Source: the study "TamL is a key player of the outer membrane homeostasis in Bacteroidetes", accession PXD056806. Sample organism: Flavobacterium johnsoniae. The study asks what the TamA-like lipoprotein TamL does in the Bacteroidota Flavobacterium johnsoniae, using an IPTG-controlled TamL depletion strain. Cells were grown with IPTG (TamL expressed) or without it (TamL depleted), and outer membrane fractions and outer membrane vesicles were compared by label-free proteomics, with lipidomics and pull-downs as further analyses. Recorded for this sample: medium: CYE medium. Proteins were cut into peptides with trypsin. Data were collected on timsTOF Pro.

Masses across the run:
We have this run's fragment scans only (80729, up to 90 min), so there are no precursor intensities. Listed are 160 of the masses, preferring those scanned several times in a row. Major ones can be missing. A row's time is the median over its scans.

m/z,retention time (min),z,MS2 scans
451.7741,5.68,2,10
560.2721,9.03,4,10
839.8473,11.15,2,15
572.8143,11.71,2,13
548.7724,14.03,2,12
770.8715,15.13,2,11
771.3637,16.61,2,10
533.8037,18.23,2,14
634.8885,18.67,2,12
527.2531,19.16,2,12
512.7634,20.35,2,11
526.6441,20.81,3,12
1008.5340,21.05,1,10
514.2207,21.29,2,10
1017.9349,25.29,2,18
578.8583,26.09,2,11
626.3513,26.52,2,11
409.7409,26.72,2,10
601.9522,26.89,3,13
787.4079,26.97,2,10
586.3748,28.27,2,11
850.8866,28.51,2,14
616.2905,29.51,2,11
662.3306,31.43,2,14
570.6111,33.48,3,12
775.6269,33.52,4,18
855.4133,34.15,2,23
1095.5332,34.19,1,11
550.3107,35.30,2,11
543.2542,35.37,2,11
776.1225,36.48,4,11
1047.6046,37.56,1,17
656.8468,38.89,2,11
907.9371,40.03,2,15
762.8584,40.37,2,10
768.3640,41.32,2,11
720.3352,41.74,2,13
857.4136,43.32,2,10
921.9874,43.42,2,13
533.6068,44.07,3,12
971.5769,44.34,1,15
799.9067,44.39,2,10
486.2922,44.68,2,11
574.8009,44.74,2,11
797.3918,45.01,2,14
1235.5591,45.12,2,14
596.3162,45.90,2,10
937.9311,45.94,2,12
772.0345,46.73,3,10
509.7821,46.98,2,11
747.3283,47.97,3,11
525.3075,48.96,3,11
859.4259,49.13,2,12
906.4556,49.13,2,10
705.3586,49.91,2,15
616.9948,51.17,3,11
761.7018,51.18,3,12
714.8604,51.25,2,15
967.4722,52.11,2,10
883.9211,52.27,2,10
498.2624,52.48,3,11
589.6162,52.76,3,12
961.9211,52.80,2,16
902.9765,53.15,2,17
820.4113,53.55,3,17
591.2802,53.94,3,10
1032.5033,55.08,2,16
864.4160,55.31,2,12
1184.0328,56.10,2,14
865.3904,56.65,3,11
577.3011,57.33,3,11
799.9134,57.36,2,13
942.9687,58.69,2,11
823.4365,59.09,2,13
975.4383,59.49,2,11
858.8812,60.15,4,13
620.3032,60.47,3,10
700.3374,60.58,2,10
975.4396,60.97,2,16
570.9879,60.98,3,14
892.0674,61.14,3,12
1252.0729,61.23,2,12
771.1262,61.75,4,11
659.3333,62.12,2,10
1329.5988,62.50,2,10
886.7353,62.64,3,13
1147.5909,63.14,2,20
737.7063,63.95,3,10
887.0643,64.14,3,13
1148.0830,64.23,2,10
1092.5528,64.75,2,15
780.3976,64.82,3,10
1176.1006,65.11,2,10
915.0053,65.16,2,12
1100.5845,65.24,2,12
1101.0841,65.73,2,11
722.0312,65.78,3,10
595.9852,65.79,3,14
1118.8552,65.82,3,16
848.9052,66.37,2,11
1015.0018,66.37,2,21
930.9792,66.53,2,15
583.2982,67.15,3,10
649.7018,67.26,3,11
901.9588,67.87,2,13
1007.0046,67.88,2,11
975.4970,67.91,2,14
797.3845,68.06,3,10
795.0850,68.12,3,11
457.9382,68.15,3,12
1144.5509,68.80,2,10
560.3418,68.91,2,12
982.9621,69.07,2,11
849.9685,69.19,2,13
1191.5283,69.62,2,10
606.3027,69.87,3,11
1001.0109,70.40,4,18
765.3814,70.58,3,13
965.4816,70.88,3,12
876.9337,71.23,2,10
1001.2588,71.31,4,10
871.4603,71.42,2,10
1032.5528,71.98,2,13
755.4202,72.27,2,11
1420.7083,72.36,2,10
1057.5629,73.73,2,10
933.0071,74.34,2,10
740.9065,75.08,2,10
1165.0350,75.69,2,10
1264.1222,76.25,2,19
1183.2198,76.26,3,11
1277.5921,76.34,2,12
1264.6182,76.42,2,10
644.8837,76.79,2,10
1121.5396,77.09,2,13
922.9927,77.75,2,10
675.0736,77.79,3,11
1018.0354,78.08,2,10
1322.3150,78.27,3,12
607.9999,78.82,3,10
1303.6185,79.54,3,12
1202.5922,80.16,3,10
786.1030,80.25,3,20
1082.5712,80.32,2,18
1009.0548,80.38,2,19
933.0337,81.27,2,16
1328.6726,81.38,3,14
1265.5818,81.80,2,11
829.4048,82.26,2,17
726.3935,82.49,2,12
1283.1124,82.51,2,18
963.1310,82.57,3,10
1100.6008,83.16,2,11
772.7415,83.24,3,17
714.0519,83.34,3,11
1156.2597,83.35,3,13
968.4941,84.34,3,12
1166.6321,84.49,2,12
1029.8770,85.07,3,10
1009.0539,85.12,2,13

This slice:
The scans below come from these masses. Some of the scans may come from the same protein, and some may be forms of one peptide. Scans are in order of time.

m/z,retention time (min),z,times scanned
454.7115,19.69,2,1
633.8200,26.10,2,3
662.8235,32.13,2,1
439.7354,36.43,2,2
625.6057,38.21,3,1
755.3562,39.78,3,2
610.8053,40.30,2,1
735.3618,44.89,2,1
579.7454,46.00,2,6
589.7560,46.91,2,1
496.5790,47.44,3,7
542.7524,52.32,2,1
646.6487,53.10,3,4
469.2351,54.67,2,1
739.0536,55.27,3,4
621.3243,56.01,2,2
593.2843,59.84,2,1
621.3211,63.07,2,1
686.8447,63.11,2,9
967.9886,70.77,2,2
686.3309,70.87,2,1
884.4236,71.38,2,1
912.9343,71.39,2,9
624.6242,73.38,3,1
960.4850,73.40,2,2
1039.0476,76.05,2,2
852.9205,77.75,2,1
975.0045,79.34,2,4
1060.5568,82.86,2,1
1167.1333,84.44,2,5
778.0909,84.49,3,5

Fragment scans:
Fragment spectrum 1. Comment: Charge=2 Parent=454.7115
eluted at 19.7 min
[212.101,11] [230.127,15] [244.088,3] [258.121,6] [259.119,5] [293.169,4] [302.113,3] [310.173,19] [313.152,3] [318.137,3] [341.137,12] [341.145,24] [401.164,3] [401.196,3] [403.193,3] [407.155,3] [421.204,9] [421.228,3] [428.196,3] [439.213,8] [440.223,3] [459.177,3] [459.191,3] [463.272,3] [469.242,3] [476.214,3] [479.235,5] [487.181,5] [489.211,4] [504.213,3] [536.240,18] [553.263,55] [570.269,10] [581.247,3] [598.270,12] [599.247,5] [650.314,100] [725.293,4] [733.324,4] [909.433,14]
Proposed peptide: [Gln->pyro-Glu]-QFPNEYK
Est. probability: 98%
Source protein: RagB/SusD domain protein (Fjoh_4558, A5FB66)
Annotation: 212.10 internal-PN, 310.17 y2, 341.15 internal-PNE, 407.16 internal-NEY, 421.20 y3-H2O, 439.21 y3, 536.24 y4-NH3, 553.26 y4, 581.25 b5-H2O, 599.25 b5, 650.31 y5

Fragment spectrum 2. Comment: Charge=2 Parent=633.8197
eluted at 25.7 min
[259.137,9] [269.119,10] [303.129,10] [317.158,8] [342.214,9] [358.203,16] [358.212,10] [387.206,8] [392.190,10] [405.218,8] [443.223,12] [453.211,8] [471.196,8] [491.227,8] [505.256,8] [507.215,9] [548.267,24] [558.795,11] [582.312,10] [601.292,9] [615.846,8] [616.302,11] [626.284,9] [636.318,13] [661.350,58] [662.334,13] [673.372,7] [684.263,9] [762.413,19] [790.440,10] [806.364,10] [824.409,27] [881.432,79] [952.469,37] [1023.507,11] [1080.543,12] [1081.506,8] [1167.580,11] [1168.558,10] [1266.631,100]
Proposed peptide: VSGAAGYIADNTK
Est. probability: 99%
Source protein: RagB/SusD domain protein (Fjoh_4558, A5FB66)
Annotation: 443.22 b6, 548.27 y5, 661.35 y6, 824.41 y7, 881.43 y8, 952.47 y9, 1023.51 y10, 1266.63 p

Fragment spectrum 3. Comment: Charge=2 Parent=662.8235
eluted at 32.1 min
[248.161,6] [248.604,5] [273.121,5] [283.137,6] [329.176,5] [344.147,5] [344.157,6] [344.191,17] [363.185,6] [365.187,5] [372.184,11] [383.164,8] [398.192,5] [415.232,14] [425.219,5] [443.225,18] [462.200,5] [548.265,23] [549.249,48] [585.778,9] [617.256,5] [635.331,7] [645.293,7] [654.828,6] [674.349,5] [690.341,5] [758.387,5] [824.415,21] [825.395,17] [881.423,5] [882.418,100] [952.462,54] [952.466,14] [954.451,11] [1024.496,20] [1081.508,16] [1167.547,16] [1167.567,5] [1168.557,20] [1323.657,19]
Proposed peptide: GVSGAAGYIADN[Deamidated]TK
Est. probability: 98%
Source protein: RagB/SusD domain protein (Fjoh_4558, A5FB66)
Annotation: 248.16 y2, 283.14 b4-H2O, 344.19 a5, 363.19 y3, 372.18 b5, 425.22 b6-H2O, 443.23 b6, 549.25 y5, 645.29 b8-H2O, 758.39 b9-H2O, 825.40 y7, 882.42 y8, 1024.50 y10, 1081.51 y11, 1168.56 y12

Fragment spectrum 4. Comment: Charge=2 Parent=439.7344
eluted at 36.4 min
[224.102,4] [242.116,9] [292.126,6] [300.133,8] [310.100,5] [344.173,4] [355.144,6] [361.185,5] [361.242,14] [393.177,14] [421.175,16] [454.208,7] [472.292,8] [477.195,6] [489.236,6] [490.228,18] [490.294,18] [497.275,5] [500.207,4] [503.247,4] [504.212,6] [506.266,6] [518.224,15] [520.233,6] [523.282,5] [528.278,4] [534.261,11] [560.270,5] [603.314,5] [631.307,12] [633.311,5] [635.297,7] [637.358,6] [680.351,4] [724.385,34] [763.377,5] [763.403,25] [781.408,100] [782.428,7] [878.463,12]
Proposed peptide: PGSFELTK
Est. probability: 99%
Source protein: Superoxide dismutase (SAMN05444388_105342, A0A1M5PEC3)
Annotation: 224.10 b3-H2O, 242.12 b3, 361.24 y3, 421.18 internal-GSFE, 490.23 a5, 490.29 y4, 500.21 b5-H2O, 518.22 b5, 603.31 a6, 631.31 b6, 637.36 y5, 724.39 y6, 763.40 y7-H2O, 781.41 y7, 878.46 p

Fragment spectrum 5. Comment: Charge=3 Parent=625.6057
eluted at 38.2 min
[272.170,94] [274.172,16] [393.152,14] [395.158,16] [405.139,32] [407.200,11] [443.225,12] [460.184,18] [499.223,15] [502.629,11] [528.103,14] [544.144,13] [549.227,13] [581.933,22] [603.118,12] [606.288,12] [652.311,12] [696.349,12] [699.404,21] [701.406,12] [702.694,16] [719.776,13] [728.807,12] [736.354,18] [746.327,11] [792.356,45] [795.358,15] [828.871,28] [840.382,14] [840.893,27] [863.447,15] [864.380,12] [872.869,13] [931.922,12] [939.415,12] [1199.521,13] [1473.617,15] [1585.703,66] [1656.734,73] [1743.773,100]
Proposed peptide: MSADMESIM[Oxidation]KGYQDPR
Est. probability: 65%
Alternative assignments: MSADM[Oxidation]ESIMKGYQDPR (confidence 25%)
The doubt is over which residue is modified.
Source protein: RagB/SusD domain protein (Fjoh_4558, A5FB66)
Annotation for the leading candidate: 272.17 y2, 405.14 b4, 828.87 y14(2+), 863.45 y7, 1585.70 y13, 1656.73 y14, 1743.77 y15

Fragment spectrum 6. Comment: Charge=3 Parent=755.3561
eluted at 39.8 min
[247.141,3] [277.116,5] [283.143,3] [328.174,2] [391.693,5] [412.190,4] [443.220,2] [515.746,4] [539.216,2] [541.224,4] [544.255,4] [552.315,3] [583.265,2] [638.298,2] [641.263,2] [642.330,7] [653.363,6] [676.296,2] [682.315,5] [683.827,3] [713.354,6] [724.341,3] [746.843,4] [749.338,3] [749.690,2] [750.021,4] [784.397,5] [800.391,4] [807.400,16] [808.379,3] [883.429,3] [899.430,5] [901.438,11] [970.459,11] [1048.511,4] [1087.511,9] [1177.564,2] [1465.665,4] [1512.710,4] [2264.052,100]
Proposed peptide: RIDAGEASTFESTDMTGYKGK
Est. probability: 99%
Source protein: RagB/SusD domain protein (Fjoh_4558, A5FB66)
Annotation: 391.69 b8-H2O(2+), 544.26 y10(2+), 552.32 y5, 653.36 y6, 682.32 y12(2+), 713.35 b7, 784.40 y7, 800.39 b8, 883.43 b9-H2O, 899.43 y8, 901.44 b9, 1048.51 b10, 1087.51 y10, 2264.05 p

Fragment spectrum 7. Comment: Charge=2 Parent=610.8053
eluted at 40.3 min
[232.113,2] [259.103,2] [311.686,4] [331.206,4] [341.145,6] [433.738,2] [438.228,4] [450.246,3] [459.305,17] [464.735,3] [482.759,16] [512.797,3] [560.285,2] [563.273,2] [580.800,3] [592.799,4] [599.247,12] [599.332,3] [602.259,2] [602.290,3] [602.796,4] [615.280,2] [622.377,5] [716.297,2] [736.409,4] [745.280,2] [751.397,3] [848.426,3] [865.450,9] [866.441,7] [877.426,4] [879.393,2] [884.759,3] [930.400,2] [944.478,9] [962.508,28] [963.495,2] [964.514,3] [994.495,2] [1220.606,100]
Compared with scan 1, the neutral mass is about 312.19 Da heavier. The peaks in common include scan 1's b5. Shifted by that mass: that scan's y3 to 751.40 (y6 here), y4 to 865.45 (y7 here), y5 to 962.51 (y8 here).
Proposed peptide: [Gln->pyro-Glu]-QFPNEYKGVR
Est. probability: 99%
Source protein: RagB/SusD domain protein (Fjoh_4558, A5FB66)
Annotation: 259.10 b2, 311.69 y5(2+), 331.21 y3, 341.15 internal-PNE, 459.31 y4, 599.25 b5, 602.29 p-NH3(2+), 602.80 p-NH3(2+) iso1, 622.38 y5, 745.28 b6-NH3, 751.40 y6, 848.43 y7-NH3, 865.45 y7, 930.40 b8-NH3, 944.48 y8-H2O, 962.51 y8, 1220.61 p

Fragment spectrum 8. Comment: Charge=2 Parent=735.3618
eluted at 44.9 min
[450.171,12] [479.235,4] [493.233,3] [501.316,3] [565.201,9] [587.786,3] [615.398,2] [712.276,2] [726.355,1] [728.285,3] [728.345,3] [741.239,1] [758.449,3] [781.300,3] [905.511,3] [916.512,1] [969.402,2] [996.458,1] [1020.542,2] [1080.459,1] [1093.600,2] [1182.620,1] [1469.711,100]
Proposed peptide: S[Dehydrated]DHQDFSGIGAVVR
Est. probability: 20%
Alternative assignments: SD[Dehydrated]HQDFSGIGAVVR (confidence 15%)
The doubt is over which residue is modified.
Source protein: RagB/SusD domain protein (Fjoh_4558, A5FB66), if the peptide is right
Annotation for the leading candidate: 450.17 b4, 501.32 y5, 565.20 b5, 712.28 b6, 726.36 p-H2O(2+), 758.45 y8, 781.30 b7-H2O, 905.51 y9, 969.40 b9, 1020.54 y10, 1080.46 b11-NH3, 1469.71 p

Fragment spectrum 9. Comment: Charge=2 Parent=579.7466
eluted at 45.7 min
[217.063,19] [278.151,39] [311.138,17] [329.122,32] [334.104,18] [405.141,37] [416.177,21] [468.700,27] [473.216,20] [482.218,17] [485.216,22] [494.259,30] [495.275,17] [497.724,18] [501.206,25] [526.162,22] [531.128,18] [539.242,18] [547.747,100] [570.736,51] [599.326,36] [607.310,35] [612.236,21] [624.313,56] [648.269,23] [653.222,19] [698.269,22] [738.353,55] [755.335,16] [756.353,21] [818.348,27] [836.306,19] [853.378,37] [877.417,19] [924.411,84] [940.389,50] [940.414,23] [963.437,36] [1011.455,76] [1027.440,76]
Proposed peptide: M[Oxidation]SADMESIMK
Est. probability: 99%
Source protein: RagB/SusD domain protein (Fjoh_4558, A5FB66)
Annotation: 217.06 b2-H2O, 278.15 y2, 405.14 internal-SADM, 497.72 y9-NH3(2+), 547.75 p-CH4SO(2+), 570.74 p-H2O(2+), 607.31 y5, 738.35 y6, 853.38 y7, 924.41 y8, 1011.46 y9

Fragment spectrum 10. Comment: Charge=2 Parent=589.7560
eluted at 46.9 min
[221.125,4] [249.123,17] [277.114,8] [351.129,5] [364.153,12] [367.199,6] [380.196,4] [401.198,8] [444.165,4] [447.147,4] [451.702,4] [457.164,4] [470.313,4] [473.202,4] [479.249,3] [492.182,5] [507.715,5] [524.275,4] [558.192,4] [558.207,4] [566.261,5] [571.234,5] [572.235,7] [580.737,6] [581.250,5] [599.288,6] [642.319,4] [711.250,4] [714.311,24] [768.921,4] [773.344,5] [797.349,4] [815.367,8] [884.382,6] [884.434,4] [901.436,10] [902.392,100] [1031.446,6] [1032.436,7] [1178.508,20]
Proposed peptide: FESTDMTGYK
Est. probability: 99%
Source protein: RagB/SusD domain protein (Fjoh_4558, A5FB66)
Annotation: 249.12 a2, 277.11 b2, 364.15 b3, 367.20 y3, 451.70 y8(2+), 507.72 y9-NH3(2+), 581.25 p-NH3(2+), 599.29 y5, 714.31 y6, 797.35 y7-H2O, 815.37 y7, 884.38 y8-H2O, 902.39 y8, 1031.45 y9, 1178.51 p

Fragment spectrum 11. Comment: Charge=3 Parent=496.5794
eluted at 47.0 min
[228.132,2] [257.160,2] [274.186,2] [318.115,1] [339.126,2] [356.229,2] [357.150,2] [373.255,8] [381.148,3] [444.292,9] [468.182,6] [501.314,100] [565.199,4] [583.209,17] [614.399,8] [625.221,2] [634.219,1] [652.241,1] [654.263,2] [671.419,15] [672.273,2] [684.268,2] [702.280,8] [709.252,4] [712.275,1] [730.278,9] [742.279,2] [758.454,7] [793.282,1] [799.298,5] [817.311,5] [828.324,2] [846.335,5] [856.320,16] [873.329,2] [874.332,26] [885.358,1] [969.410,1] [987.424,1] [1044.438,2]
Proposed peptide: SDHQDFSGIGAVVR
Est. probability: 99%
Source protein: RagB/SusD domain protein (Fjoh_4558, A5FB66)
Annotation: 257.16 y2-NH3, 274.19 y2, 356.23 y3-NH3, 373.26 y3, 381.15 internal-DHQ, 444.29 y4, 468.18 b4, 501.31 y5, 565.20 b5-H2O, 583.21 b5, 614.40 y6, 671.42 y7, 702.28 a6, 712.28 b6-H2O, 730.28 b6, 758.45 y8, 799.30 b7-H2O, 817.31 b7, 846.34 a8, 856.32 b8-H2O, 874.33 b8, 969.41 b9-H2O, 987.42 b9, 1044.44 b10

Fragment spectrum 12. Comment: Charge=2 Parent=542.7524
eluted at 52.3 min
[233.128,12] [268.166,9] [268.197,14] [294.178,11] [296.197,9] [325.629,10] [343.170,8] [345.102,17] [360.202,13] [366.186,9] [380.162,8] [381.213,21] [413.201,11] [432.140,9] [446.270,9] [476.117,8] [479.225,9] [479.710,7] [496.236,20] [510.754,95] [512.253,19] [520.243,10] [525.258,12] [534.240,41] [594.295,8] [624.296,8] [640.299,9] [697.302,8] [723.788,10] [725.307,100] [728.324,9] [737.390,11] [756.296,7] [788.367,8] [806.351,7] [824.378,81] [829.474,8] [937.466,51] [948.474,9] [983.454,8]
Proposed peptide: M[Oxidation]LVNDDSFK
Est. probability: 99%
Source protein: RagB/SusD domain protein (Fjoh_4558, A5FB66)
Annotation: 233.13 a2, 294.18 y2, 296.20 b3-CH4SO, 345.10 internal-NDD, 360.20 b3, 381.21 y3, 496.24 y4, 510.75 p-CH4SO(2+), 534.24 p-NH3(2+), 725.31 y6, 824.38 y7, 937.47 y8

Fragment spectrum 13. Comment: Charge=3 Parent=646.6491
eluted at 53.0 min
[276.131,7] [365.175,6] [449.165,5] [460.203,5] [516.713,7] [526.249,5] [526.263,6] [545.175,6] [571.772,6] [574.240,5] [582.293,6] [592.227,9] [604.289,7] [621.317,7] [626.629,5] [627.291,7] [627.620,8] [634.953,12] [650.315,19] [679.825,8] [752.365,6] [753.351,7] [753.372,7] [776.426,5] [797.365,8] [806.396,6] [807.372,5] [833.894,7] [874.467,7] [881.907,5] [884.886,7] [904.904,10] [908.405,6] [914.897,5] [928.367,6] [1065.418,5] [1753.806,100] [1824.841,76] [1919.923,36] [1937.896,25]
Proposed peptide: LASYFDTSKQFPNEYK
Est. probability: 45%
Alternative assignments: IASYFDTSKQFPNEYK (confidence 45%)
I/L variants: identical fragment masses.
Source protein: RagB/SusD domain protein (Fjoh_4558, A5FB66)
Annotation for the leading candidate: 582.29 b5, 621.32 y10(2+), 650.32 y5, 752.37 y12(2+), 833.89 y13(2+), 908.41 y7-NH3, 1753.81 y14, 1824.84 y15

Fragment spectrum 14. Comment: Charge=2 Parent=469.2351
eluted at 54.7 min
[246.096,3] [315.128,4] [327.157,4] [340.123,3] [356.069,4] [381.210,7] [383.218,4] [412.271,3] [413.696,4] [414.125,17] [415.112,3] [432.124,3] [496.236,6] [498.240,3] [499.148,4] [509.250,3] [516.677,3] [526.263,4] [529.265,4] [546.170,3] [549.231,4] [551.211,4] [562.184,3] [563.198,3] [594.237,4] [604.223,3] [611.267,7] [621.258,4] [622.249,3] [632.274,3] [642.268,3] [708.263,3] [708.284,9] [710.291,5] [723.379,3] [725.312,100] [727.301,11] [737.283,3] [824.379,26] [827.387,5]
Relative to scan 12, this peptide measures about 147.03 Da lighter. The peaks in common include that scan's y3, y4, y6 and y7.
Proposed peptide: LVNDDSFK
Est. probability: 99%
Source protein: RagB/SusD domain protein (Fjoh_4558, A5FB66)
Annotation: 381.21 y3, 496.24 y4, 594.24 y5-NH3, 611.27 y5, 708.28 y6-NH3, 725.31 y6, 824.38 y7

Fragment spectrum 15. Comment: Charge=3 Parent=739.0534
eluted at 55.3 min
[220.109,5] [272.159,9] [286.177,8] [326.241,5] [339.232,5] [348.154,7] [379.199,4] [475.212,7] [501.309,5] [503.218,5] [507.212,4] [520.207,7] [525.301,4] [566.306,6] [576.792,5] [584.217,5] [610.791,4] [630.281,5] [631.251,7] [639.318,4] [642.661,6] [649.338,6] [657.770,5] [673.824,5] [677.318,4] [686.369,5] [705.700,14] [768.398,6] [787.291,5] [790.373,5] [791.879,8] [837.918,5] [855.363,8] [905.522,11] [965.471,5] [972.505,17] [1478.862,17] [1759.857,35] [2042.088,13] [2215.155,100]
Proposed peptide: TGIAISGKSDHQDFSGIGAVVR
Est. probability: 60%
Source protein: RagB/SusD domain protein (Fjoh_4558, A5FB66), if the peptide is right
Annotation: 272.16 b3, 501.31 y5, 525.30 b6-H2O, 905.52 y9, 972.51 y19(2+), 1759.86 y17

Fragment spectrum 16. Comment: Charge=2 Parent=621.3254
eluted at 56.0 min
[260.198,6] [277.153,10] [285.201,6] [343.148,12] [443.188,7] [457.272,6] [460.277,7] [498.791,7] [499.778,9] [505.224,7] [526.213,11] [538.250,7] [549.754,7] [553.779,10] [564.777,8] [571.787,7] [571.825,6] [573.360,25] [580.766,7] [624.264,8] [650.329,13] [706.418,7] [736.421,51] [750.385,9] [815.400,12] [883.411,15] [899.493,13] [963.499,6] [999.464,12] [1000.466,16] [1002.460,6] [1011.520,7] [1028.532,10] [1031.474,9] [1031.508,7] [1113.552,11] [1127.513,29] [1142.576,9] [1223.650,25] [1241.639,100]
Proposed peptide: VNEYYIEALK
Est. probability: 99%
Source protein: Superoxide dismutase (SAMN05444388_105342, A0A1M5PEC3)
Annotation: 260.20 y2, 460.28 y4, 571.79 y9(2+), 573.36 y5, 736.42 y6, 899.49 y7, 1011.52 y8-NH3, 1028.53 y8, 1142.58 y9, 1241.64 p

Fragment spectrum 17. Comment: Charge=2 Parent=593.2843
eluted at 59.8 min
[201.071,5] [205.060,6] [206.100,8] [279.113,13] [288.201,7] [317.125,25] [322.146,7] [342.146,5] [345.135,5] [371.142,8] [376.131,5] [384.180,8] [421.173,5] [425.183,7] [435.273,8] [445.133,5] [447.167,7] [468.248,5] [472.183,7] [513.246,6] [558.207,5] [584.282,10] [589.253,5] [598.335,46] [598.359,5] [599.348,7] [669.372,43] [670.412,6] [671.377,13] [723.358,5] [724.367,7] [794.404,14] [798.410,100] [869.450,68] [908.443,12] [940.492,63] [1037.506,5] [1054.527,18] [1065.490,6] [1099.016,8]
Proposed peptide: MNAAEAYFLR
Est. probability: 90%
Source protein: RagB/SusD domain protein (Fjoh_4558, A5FB66)
Annotation: 288.20 y2, 317.13 b3, 371.14 b4-NH3, 435.27 y3, 584.28 p-H2O(2+), 598.34 y4, 669.37 y5, 798.41 y6, 869.45 y7, 940.49 y8, 1037.51 y9-NH3, 1054.53 y9

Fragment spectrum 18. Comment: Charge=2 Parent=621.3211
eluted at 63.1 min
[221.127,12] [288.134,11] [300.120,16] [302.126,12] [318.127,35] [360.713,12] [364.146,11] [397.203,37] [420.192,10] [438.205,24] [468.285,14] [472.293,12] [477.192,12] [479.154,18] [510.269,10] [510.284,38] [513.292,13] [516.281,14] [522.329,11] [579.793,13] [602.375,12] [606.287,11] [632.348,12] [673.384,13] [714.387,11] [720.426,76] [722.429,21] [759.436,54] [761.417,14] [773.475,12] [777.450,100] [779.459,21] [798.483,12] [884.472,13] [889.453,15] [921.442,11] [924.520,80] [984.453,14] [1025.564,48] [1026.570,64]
Proposed peptide: TDTFGPIIYSK
Est. probability: 99%
Source protein: RagB/SusD domain protein (Fjoh_4558, A5FB66)
Annotation: 300.12 b3-H2O, 318.13 b3, 360.71 y6(2+), 364.15 internal-DTF, 397.20 y3, 510.28 y4, 513.29 y9(2+), 720.43 y6, 759.44 y7-H2O, 777.45 y7, 924.52 y8, 1025.56 y9

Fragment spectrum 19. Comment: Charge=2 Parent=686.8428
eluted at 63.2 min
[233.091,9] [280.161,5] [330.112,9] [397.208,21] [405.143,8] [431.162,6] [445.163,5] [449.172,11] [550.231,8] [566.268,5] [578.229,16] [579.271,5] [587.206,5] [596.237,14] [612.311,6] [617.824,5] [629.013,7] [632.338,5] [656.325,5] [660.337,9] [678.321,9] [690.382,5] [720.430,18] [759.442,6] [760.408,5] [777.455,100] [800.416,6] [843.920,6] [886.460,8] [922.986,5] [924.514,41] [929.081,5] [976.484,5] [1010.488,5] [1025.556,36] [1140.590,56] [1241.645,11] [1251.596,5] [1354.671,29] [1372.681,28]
Relative to scan 18, the neutral mass is about 131.04 Da heavier. Shared peaks include scan 18's y3, y6, y7, y8 and y9. Shifted by that mass: that scan's b3 to 449.17 (b4 here).
Proposed peptide: MTDTFGPIIYSK
Est. probability: 99%
Source protein: RagB/SusD domain protein (Fjoh_4558, A5FB66)
Annotation: 233.09 b2, 330.11 b3-H2O, 397.21 y3, 431.16 b4-H2O, 449.17 b4, 578.23 b5-H2O, 596.24 b5, 612.31 y11-H2O(2+), 678.32 p-NH3(2+), 720.43 y6, 759.44 y7-H2O, 777.46 y7, 924.51 y8, 976.48 b9, 1025.56 y9, 1140.59 y10, 1241.65 y11, 1372.68 p

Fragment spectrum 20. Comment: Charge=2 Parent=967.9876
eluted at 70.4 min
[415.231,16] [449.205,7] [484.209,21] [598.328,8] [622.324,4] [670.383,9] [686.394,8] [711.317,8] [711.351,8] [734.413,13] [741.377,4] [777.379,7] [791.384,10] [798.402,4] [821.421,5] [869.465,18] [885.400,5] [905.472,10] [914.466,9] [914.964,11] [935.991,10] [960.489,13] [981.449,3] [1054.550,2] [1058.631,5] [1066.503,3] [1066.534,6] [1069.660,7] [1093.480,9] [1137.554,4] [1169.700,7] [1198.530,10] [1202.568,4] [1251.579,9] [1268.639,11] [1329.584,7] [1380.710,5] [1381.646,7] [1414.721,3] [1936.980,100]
Compared with scan 17, this peptide measures about 749.41 Da heavier. Shared peaks include scan 17's y4, y6, y7 and y9. Shifted by that mass: scan 17's b3 to 1066.53 (b9 here).
Proposed peptide: SKEIYLM[Oxidation]NAAEAYFLR
Est. probability: 90%
Source protein: RagB/SusD domain protein (Fjoh_4558, A5FB66)
Annotation: 598.33 y4, 734.41 b6, 798.40 y6, 869.47 y7, 935.99 p-CH4SO(2+), 1054.55 y9, 1066.53 b9, 1137.55 b10

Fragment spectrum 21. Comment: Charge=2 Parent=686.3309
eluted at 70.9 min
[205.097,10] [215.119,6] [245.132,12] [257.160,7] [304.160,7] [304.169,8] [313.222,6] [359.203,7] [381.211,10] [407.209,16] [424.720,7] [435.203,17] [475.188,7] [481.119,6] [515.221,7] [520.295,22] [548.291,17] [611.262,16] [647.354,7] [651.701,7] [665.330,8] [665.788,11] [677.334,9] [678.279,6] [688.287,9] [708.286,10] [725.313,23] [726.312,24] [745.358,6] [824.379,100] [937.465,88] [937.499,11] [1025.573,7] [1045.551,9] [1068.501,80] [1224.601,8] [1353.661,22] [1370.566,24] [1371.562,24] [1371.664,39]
Against scan 14, this peptide measures about 434.19 Da heavier. Shared peaks include scan 14's y3, y5, y6 and y7.
Proposed peptide: FGVMLVNDDSFK
Est. probability: 99%
Source protein: RagB/SusD domain protein (Fjoh_4558, A5FB66)
Annotation: 205.10 b2, 245.13 internal-ML, 304.17 b3, 381.21 y3, 407.21 a4, 435.20 b4, 520.30 a5, 548.29 b5, 611.26 y5, 647.35 b6, 677.33 p-H2O(2+), 708.29 y6-NH3, 725.31 y6, 824.38 y7, 937.47 y8, 1068.50 y9, 1224.60 y11, 1371.66 p

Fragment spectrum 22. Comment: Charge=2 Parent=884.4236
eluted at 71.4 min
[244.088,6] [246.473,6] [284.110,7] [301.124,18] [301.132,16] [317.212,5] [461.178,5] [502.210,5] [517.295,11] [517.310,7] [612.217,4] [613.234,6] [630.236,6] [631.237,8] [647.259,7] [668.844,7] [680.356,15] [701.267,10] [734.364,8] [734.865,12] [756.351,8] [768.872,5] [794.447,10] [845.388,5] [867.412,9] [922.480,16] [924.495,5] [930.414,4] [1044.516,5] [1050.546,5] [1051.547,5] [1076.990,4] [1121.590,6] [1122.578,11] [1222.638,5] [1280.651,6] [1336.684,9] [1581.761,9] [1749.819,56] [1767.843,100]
Proposed peptide: WNMGGTAQELYEAGIK
Est. probability: 99%
Source protein: RagB/SusD domain protein (Fjoh_4558, A5FB66)
Annotation: 301.13 b2, 517.30 y5, 630.24 b6-NH3, 647.26 b6, 668.84 y13(2+), 680.36 y6, 701.27 b7-NH3, 734.36 y14(2+), 734.87 y14(2+) iso1, 922.48 y8, 1050.55 y9, 1051.55 y9 iso1, 1121.59 y10, 1222.64 y11, 1336.68 y13, 1581.76 y15, 1767.84 p

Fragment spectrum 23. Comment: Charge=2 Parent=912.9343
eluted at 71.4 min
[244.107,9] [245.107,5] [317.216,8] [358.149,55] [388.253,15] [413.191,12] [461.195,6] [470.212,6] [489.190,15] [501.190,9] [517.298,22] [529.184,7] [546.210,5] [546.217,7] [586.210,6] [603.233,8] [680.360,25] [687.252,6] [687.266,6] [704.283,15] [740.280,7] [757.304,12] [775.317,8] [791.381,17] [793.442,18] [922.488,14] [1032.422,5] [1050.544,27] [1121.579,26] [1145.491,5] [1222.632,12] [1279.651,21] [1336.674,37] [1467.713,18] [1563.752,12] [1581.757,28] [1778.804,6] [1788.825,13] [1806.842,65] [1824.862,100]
Compared with scan 22, the neutral mass is about 57.02 Da heavier. Shared peaks include scan 22's y5, y6, y8, y9, y10, y11, y13 and y15. Shifted by that mass: scan 22's b2 to 358.15 (b3 here), b6 to 704.28 (b7 here).
Proposed peptide: GWNMGGTAQELYEAGIK
Est. probability: 99%
Source protein: RagB/SusD domain protein (Fjoh_4558, A5FB66)
Annotation: 244.11 b2, 317.22 y3, 358.15 b3, 388.25 y4, 461.20 a4, 489.19 b4, 517.30 y5, 529.18 b5-NH3, 546.21 b5, 586.21 b6-NH3, 603.23 b6, 680.36 y6, 687.25 b7-NH3, 704.28 b7, 757.30 b8-H2O, 775.32 b8, 791.38 y15(2+), 793.44 y7, 922.49 y8, 1032.42 b10, 1050.54 y9, 1121.58 y10, 1145.49 b11, 1222.63 y11, 1279.65 y12, 1336.67 y13, 1467.71 y14, 1563.75 y15-H2O, 1581.76 y15, 1824.86 p

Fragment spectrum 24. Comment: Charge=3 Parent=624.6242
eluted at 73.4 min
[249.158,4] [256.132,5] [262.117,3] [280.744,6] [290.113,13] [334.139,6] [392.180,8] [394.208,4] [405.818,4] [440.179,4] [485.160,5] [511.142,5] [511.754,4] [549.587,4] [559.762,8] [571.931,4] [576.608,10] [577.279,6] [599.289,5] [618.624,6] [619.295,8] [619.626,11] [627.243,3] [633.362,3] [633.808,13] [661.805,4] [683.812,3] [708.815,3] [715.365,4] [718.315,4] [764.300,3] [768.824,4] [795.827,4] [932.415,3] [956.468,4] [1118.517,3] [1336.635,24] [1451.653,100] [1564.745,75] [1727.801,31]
Proposed peptide: GSYIDAFYEHINWEK
Est. probability: 90%
Source protein: Superoxide dismutase (SAMN05444388_105342, A0A1M5PEC3)
Annotation: 290.11 b3-H2O, 334.14 internal-DAF, 392.18 internal-YID, 440.18 internal-FYE, 559.76 y8(2+), 576.61 y13(3+), 618.62 p-H2O(3+), 1118.52 y8, 1336.64 y10, 1451.65 y11, 1564.75 y12, 1727.80 y13

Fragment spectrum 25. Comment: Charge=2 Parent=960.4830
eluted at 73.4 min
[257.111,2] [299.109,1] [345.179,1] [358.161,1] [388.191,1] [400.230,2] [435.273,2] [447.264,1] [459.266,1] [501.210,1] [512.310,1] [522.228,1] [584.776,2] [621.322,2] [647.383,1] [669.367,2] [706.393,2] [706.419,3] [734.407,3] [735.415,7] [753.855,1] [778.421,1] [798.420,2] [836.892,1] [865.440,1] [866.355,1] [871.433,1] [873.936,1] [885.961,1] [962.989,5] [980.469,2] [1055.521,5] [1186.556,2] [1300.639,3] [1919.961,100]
Compared with scan 17, the neutral mass is about 734.40 Da heavier. Shared peaks include scan 17's y3, y5 and y6.
Proposed peptide: SKEIYLMN[Deamidated]AAEAYFLR
Est. probability: 90%
Source protein: RagB/SusD domain protein (Fjoh_4558, A5FB66)
Annotation: 345.18 b3, 435.27 y3, 584.78 y10-H2O(2+), 621.32 b5, 669.37 y5, 734.41 b6, 798.42 y6, 865.44 b7, 980.47 b8, 1055.52 y9, 1186.56 y10, 1919.96 p

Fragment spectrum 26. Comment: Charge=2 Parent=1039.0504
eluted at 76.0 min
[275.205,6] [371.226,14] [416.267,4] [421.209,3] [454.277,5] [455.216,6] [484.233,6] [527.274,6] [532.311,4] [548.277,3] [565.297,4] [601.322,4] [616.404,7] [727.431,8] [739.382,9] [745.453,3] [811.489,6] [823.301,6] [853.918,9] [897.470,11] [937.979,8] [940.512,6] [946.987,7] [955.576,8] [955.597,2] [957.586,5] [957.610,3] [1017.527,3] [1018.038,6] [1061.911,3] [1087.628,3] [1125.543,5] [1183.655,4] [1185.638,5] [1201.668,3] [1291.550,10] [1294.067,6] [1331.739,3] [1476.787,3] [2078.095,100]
Proposed peptide: AIVSTEFENMPIEDILKK
Est. probability: 90%
Source protein: Superoxide dismutase (SAMN05444388_105342, A0A1M5PEC3)
Annotation: 275.21 y2, 371.23 b4, 455.22 internal-PIED, 601.32 b6, 616.40 y5, 727.43 y6-H2O, 745.45 y6, 897.47 y15(2+), 937.98 y16-H2O(2+), 946.99 y16(2+), 955.58 y8, 1183.66 y10-NH3, 1476.79 y12

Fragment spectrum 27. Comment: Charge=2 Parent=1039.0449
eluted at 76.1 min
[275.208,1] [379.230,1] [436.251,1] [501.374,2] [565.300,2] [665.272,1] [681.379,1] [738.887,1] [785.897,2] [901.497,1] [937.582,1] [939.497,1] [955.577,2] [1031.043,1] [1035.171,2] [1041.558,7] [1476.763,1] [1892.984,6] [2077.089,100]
The same precursor as scan 26 and at about the same time. Recurring here: that scan's y2, y8 and y12.
Proposed peptide: AIVSTEFENMPIEDILKK
Est. probability: 90%
Source protein: Superoxide dismutase (SAMN05444388_105342, A0A1M5PEC3)
Annotation: 275.21 y2, 501.37 y4, 738.89 y12(2+), 937.58 y8-H2O, 955.58 y8, 1476.76 y12, 1892.98 y16, 2077.09 p

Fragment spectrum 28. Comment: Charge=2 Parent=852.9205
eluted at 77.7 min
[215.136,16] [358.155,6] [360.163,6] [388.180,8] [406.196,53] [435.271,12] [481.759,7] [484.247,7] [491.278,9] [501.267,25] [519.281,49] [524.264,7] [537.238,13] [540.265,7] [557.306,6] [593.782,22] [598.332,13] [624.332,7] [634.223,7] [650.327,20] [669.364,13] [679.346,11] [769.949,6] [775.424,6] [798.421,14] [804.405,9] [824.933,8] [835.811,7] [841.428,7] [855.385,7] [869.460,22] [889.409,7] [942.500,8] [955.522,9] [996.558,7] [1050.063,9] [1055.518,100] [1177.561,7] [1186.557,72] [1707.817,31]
Compared with scan 25, this peptide measures about 215.12 Da lighter. Recurring here: that scan's y3, y5, y6, y9 and y10. Shifted by that mass: that scan's b5 to 406.20 (b3 here), b6 to 519.28 (b4 here), b7 to 650.33 (b5 here).
Proposed peptide: EIYLMN[Deamidated]AAEAYFLR
Est. probability: 95%
Source protein: RagB/SusD domain protein (Fjoh_4558, A5FB66)
Annotation: 215.14 a2, 388.18 b3-H2O, 406.20 b3, 435.27 y3, 501.27 b4-H2O, 519.28 b4, 593.78 y10(2+), 598.33 y4, 650.33 b5, 669.36 y5, 798.42 y6, 869.46 y7, 889.41 b8-H2O, 1055.52 y9, 1186.56 y10

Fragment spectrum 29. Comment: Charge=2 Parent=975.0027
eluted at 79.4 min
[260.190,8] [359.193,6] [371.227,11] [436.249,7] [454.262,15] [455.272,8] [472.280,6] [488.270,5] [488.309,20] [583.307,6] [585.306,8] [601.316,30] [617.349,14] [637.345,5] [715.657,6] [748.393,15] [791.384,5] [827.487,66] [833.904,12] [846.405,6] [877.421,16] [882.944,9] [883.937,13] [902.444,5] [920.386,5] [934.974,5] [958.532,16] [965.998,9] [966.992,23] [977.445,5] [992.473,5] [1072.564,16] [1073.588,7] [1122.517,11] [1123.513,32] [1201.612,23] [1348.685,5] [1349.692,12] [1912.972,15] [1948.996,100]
Against scan 26, this peptide measures about 128.10 Da lighter. Recurring here: scan 26's b4 and b6. Shifted by that mass, divided by the ion's charge: that scan's y5 to 488.31 (y4 here), y6 to 617.35 (y5 here), y8 to 827.49 (y7 here), y12 to 1348.69 (y11 here), y16(2+) to 882.94 (y15(2+) here).
Proposed peptide: AIVSTEFENMPIEDILK
Est. probability: 99%
Source protein: Superoxide dismutase (SAMN05444388_105342, A0A1M5PEC3)
Annotation: 371.23 b4, 454.26 b5-H2O, 472.28 b5, 488.31 y4, 583.31 b6-H2O, 601.32 b6, 617.35 y5, 748.39 b7, 827.49 y7, 877.42 b8, 882.94 y15(2+), 958.53 y8, 966.00 p-H2O(2+), 1072.56 y9, 1122.52 b10, 1201.61 y10, 1348.69 y11, 1949.00 p

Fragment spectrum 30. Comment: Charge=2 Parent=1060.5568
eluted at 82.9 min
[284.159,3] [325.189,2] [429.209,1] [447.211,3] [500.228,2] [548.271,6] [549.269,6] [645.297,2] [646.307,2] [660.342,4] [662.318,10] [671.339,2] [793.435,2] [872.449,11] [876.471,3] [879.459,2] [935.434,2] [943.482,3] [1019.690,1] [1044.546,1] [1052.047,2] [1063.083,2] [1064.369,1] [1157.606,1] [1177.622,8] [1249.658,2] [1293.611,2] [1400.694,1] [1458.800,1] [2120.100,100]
Proposed peptide: SPVYTNPIATISSSWLDIR
Est. probability: 90%
Source protein: RagB/SusD domain protein (Fjoh_4558, A5FB66)
Annotation: 284.16 b3, 325.19 internal-NPI, 429.21 b4-H2O, 548.27 b5, 645.30 b6-NH3, 662.32 b6, 872.45 b8, 876.47 y7, 943.48 b9, 1044.55 b10, 1052.05 p-NH3(2+), 1157.61 b11, 1177.62 y10, 1400.69 b14-H2O, 1458.80 y13, 2120.10 p

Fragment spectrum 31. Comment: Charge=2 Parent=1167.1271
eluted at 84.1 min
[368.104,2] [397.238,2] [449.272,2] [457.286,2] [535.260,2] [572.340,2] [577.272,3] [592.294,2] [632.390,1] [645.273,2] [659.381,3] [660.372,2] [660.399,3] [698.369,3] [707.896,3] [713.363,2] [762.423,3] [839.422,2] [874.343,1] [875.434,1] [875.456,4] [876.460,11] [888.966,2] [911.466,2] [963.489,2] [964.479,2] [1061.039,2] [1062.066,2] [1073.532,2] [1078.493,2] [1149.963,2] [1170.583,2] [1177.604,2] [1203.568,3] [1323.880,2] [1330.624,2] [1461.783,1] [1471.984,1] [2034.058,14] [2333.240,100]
Relative to scan 30, the neutral mass is about 213.14 Da heavier. The peaks in common include scan 30's y7 and y10. Moved by the same mass: scan 30's b6 to 875.46 (b8 here).
Proposed peptide: IVSPVYTN[Deamidated]PIATISSSWLDIR
Est. probability: 85%
Source protein: RagB/SusD domain protein (Fjoh_4558, A5FB66)
Annotation: 397.24 b4, 659.38 b6, 875.46 b8, 876.46 y7, 963.49 y8, 1061.04 y19(2+), 1177.60 y10, 2034.06 y18, 2333.24 p

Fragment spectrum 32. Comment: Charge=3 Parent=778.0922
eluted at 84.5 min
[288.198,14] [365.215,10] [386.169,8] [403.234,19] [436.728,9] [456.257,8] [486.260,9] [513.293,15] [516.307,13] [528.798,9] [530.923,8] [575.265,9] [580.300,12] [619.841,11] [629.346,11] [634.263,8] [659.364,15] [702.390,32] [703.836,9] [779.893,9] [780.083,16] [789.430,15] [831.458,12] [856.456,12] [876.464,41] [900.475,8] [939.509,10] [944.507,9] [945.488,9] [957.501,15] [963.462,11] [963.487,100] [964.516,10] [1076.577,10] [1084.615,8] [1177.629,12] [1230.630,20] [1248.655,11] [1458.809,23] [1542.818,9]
Compared with scan 31, this peptide measures about 0.98 Da lighter. Shared peaks include scan 31's y7, y8 and y10.
Proposed peptide: IVSPVYTNPIATISSSWLDIR
Est. probability: 99%
Source protein: RagB/SusD domain protein (Fjoh_4558, A5FB66)
Annotation: 288.20 y2, 403.23 y3, 516.31 y4, 580.30 y10-H2O(2+), 659.36 b6, 702.39 y5, 789.43 y6, 856.46 b8-H2O, 876.46 y7, 945.49 y8-H2O, 963.49 y8, 1076.58 y9, 1084.62 b10, 1177.63 y10, 1230.63 y11-H2O, 1248.66 y11, 1458.81 y13

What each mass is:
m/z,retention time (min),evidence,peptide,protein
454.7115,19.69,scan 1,[Gln->pyro-Glu]-QFPNEYK,RagB/SusD domain protein (A5FB66)
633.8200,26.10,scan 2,VSGAAGYIADNTK,RagB/SusD domain protein (A5FB66)
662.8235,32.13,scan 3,GVSGAAGYIADN[Deamidated]TK,RagB/SusD domain protein (A5FB66)
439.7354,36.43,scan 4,PGSFELTK,Superoxide dismutase (A0A1M5PEC3)
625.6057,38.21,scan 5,MSADMESIM[Oxidation]KGYQDPR (site uncertain),RagB/SusD domain protein (A5FB66)
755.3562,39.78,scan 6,RIDAGEASTFESTDMTGYKGK,RagB/SusD domain protein (A5FB66)
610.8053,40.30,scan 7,[Gln->pyro-Glu]-QFPNEYKGVR,RagB/SusD domain protein (A5FB66)
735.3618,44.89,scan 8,S[Dehydrated]DHQDFSGIGAVVR (only a guess),"RagB/SusD domain protein (A5FB66), if the peptide is right"
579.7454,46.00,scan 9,M[Oxidation]SADMESIMK,RagB/SusD domain protein (A5FB66)
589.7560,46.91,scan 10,FESTDMTGYK,RagB/SusD domain protein (A5FB66)
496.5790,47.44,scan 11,SDHQDFSGIGAVVR,RagB/SusD domain protein (A5FB66)
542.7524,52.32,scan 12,M[Oxidation]LVNDDSFK,RagB/SusD domain protein (A5FB66)
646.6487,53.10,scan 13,LASYFDTSKQFPNEYK (I or L uncertain),RagB/SusD domain protein (A5FB66)
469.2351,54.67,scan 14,LVNDDSFK,RagB/SusD domain protein (A5FB66)
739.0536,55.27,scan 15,TGIAISGKSDHQDFSGIGAVVR (uncertain),"RagB/SusD domain protein (A5FB66), if the peptide is right"
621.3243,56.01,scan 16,VNEYYIEALK,Superoxide dismutase (A0A1M5PEC3)
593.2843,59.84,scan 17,MNAAEAYFLR,RagB/SusD domain protein (A5FB66)
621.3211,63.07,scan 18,TDTFGPIIYSK,RagB/SusD domain protein (A5FB66)
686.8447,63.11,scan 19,MTDTFGPIIYSK,RagB/SusD domain protein (A5FB66)
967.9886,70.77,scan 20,SKEIYLM[Oxidation]NAAEAYFLR,RagB/SusD domain protein (A5FB66)
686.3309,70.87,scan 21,FGVMLVNDDSFK,RagB/SusD domain protein (A5FB66)
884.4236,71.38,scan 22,WNMGGTAQELYEAGIK,RagB/SusD domain protein (A5FB66)
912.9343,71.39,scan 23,GWNMGGTAQELYEAGIK,RagB/SusD domain protein (A5FB66)
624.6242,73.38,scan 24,GSYIDAFYEHINWEK,Superoxide dismutase (A0A1M5PEC3)
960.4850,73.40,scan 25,SKEIYLMN[Deamidated]AAEAYFLR,RagB/SusD domain protein (A5FB66)
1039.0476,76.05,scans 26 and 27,AIVSTEFENMPIEDILKK,Superoxide dismutase (A0A1M5PEC3)
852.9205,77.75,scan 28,EIYLMN[Deamidated]AAEAYFLR,RagB/SusD domain protein (A5FB66)
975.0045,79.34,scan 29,AIVSTEFENMPIEDILK,Superoxide dismutase (A0A1M5PEC3)
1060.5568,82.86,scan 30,SPVYTNPIATISSSWLDIR,RagB/SusD domain protein (A5FB66)
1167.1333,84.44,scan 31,IVSPVYTN[Deamidated]PIATISSSWLDIR,RagB/SusD domain protein (A5FB66)
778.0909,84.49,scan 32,IVSPVYTNPIATISSSWLDIR,RagB/SusD domain protein (A5FB66)

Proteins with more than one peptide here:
- Scans 1, 2, 3, 5, 6, 7, 9, 10, 11, 12, 13, 14, 17, 18, 19, 20, 21, 22, 23, 25, 28, 30, 31 and 32: 22 peptides of RagB/SusD domain protein (Fjoh_4558, A5FB66). These scans cover residues 148-159, 193-213, 252-319, 328-357, 364-380 and 387-400 of its 526 residues. Scans 8 and 15 may belong here too.
- Scans 4, 16, 24, 26, 27 and 29: 5 peptides of Superoxide dismutase (SAMN05444388_105342, A0A1M5PEC3). These scans cover residues 53-60, 95-112 and 231-255 of its 260 residues.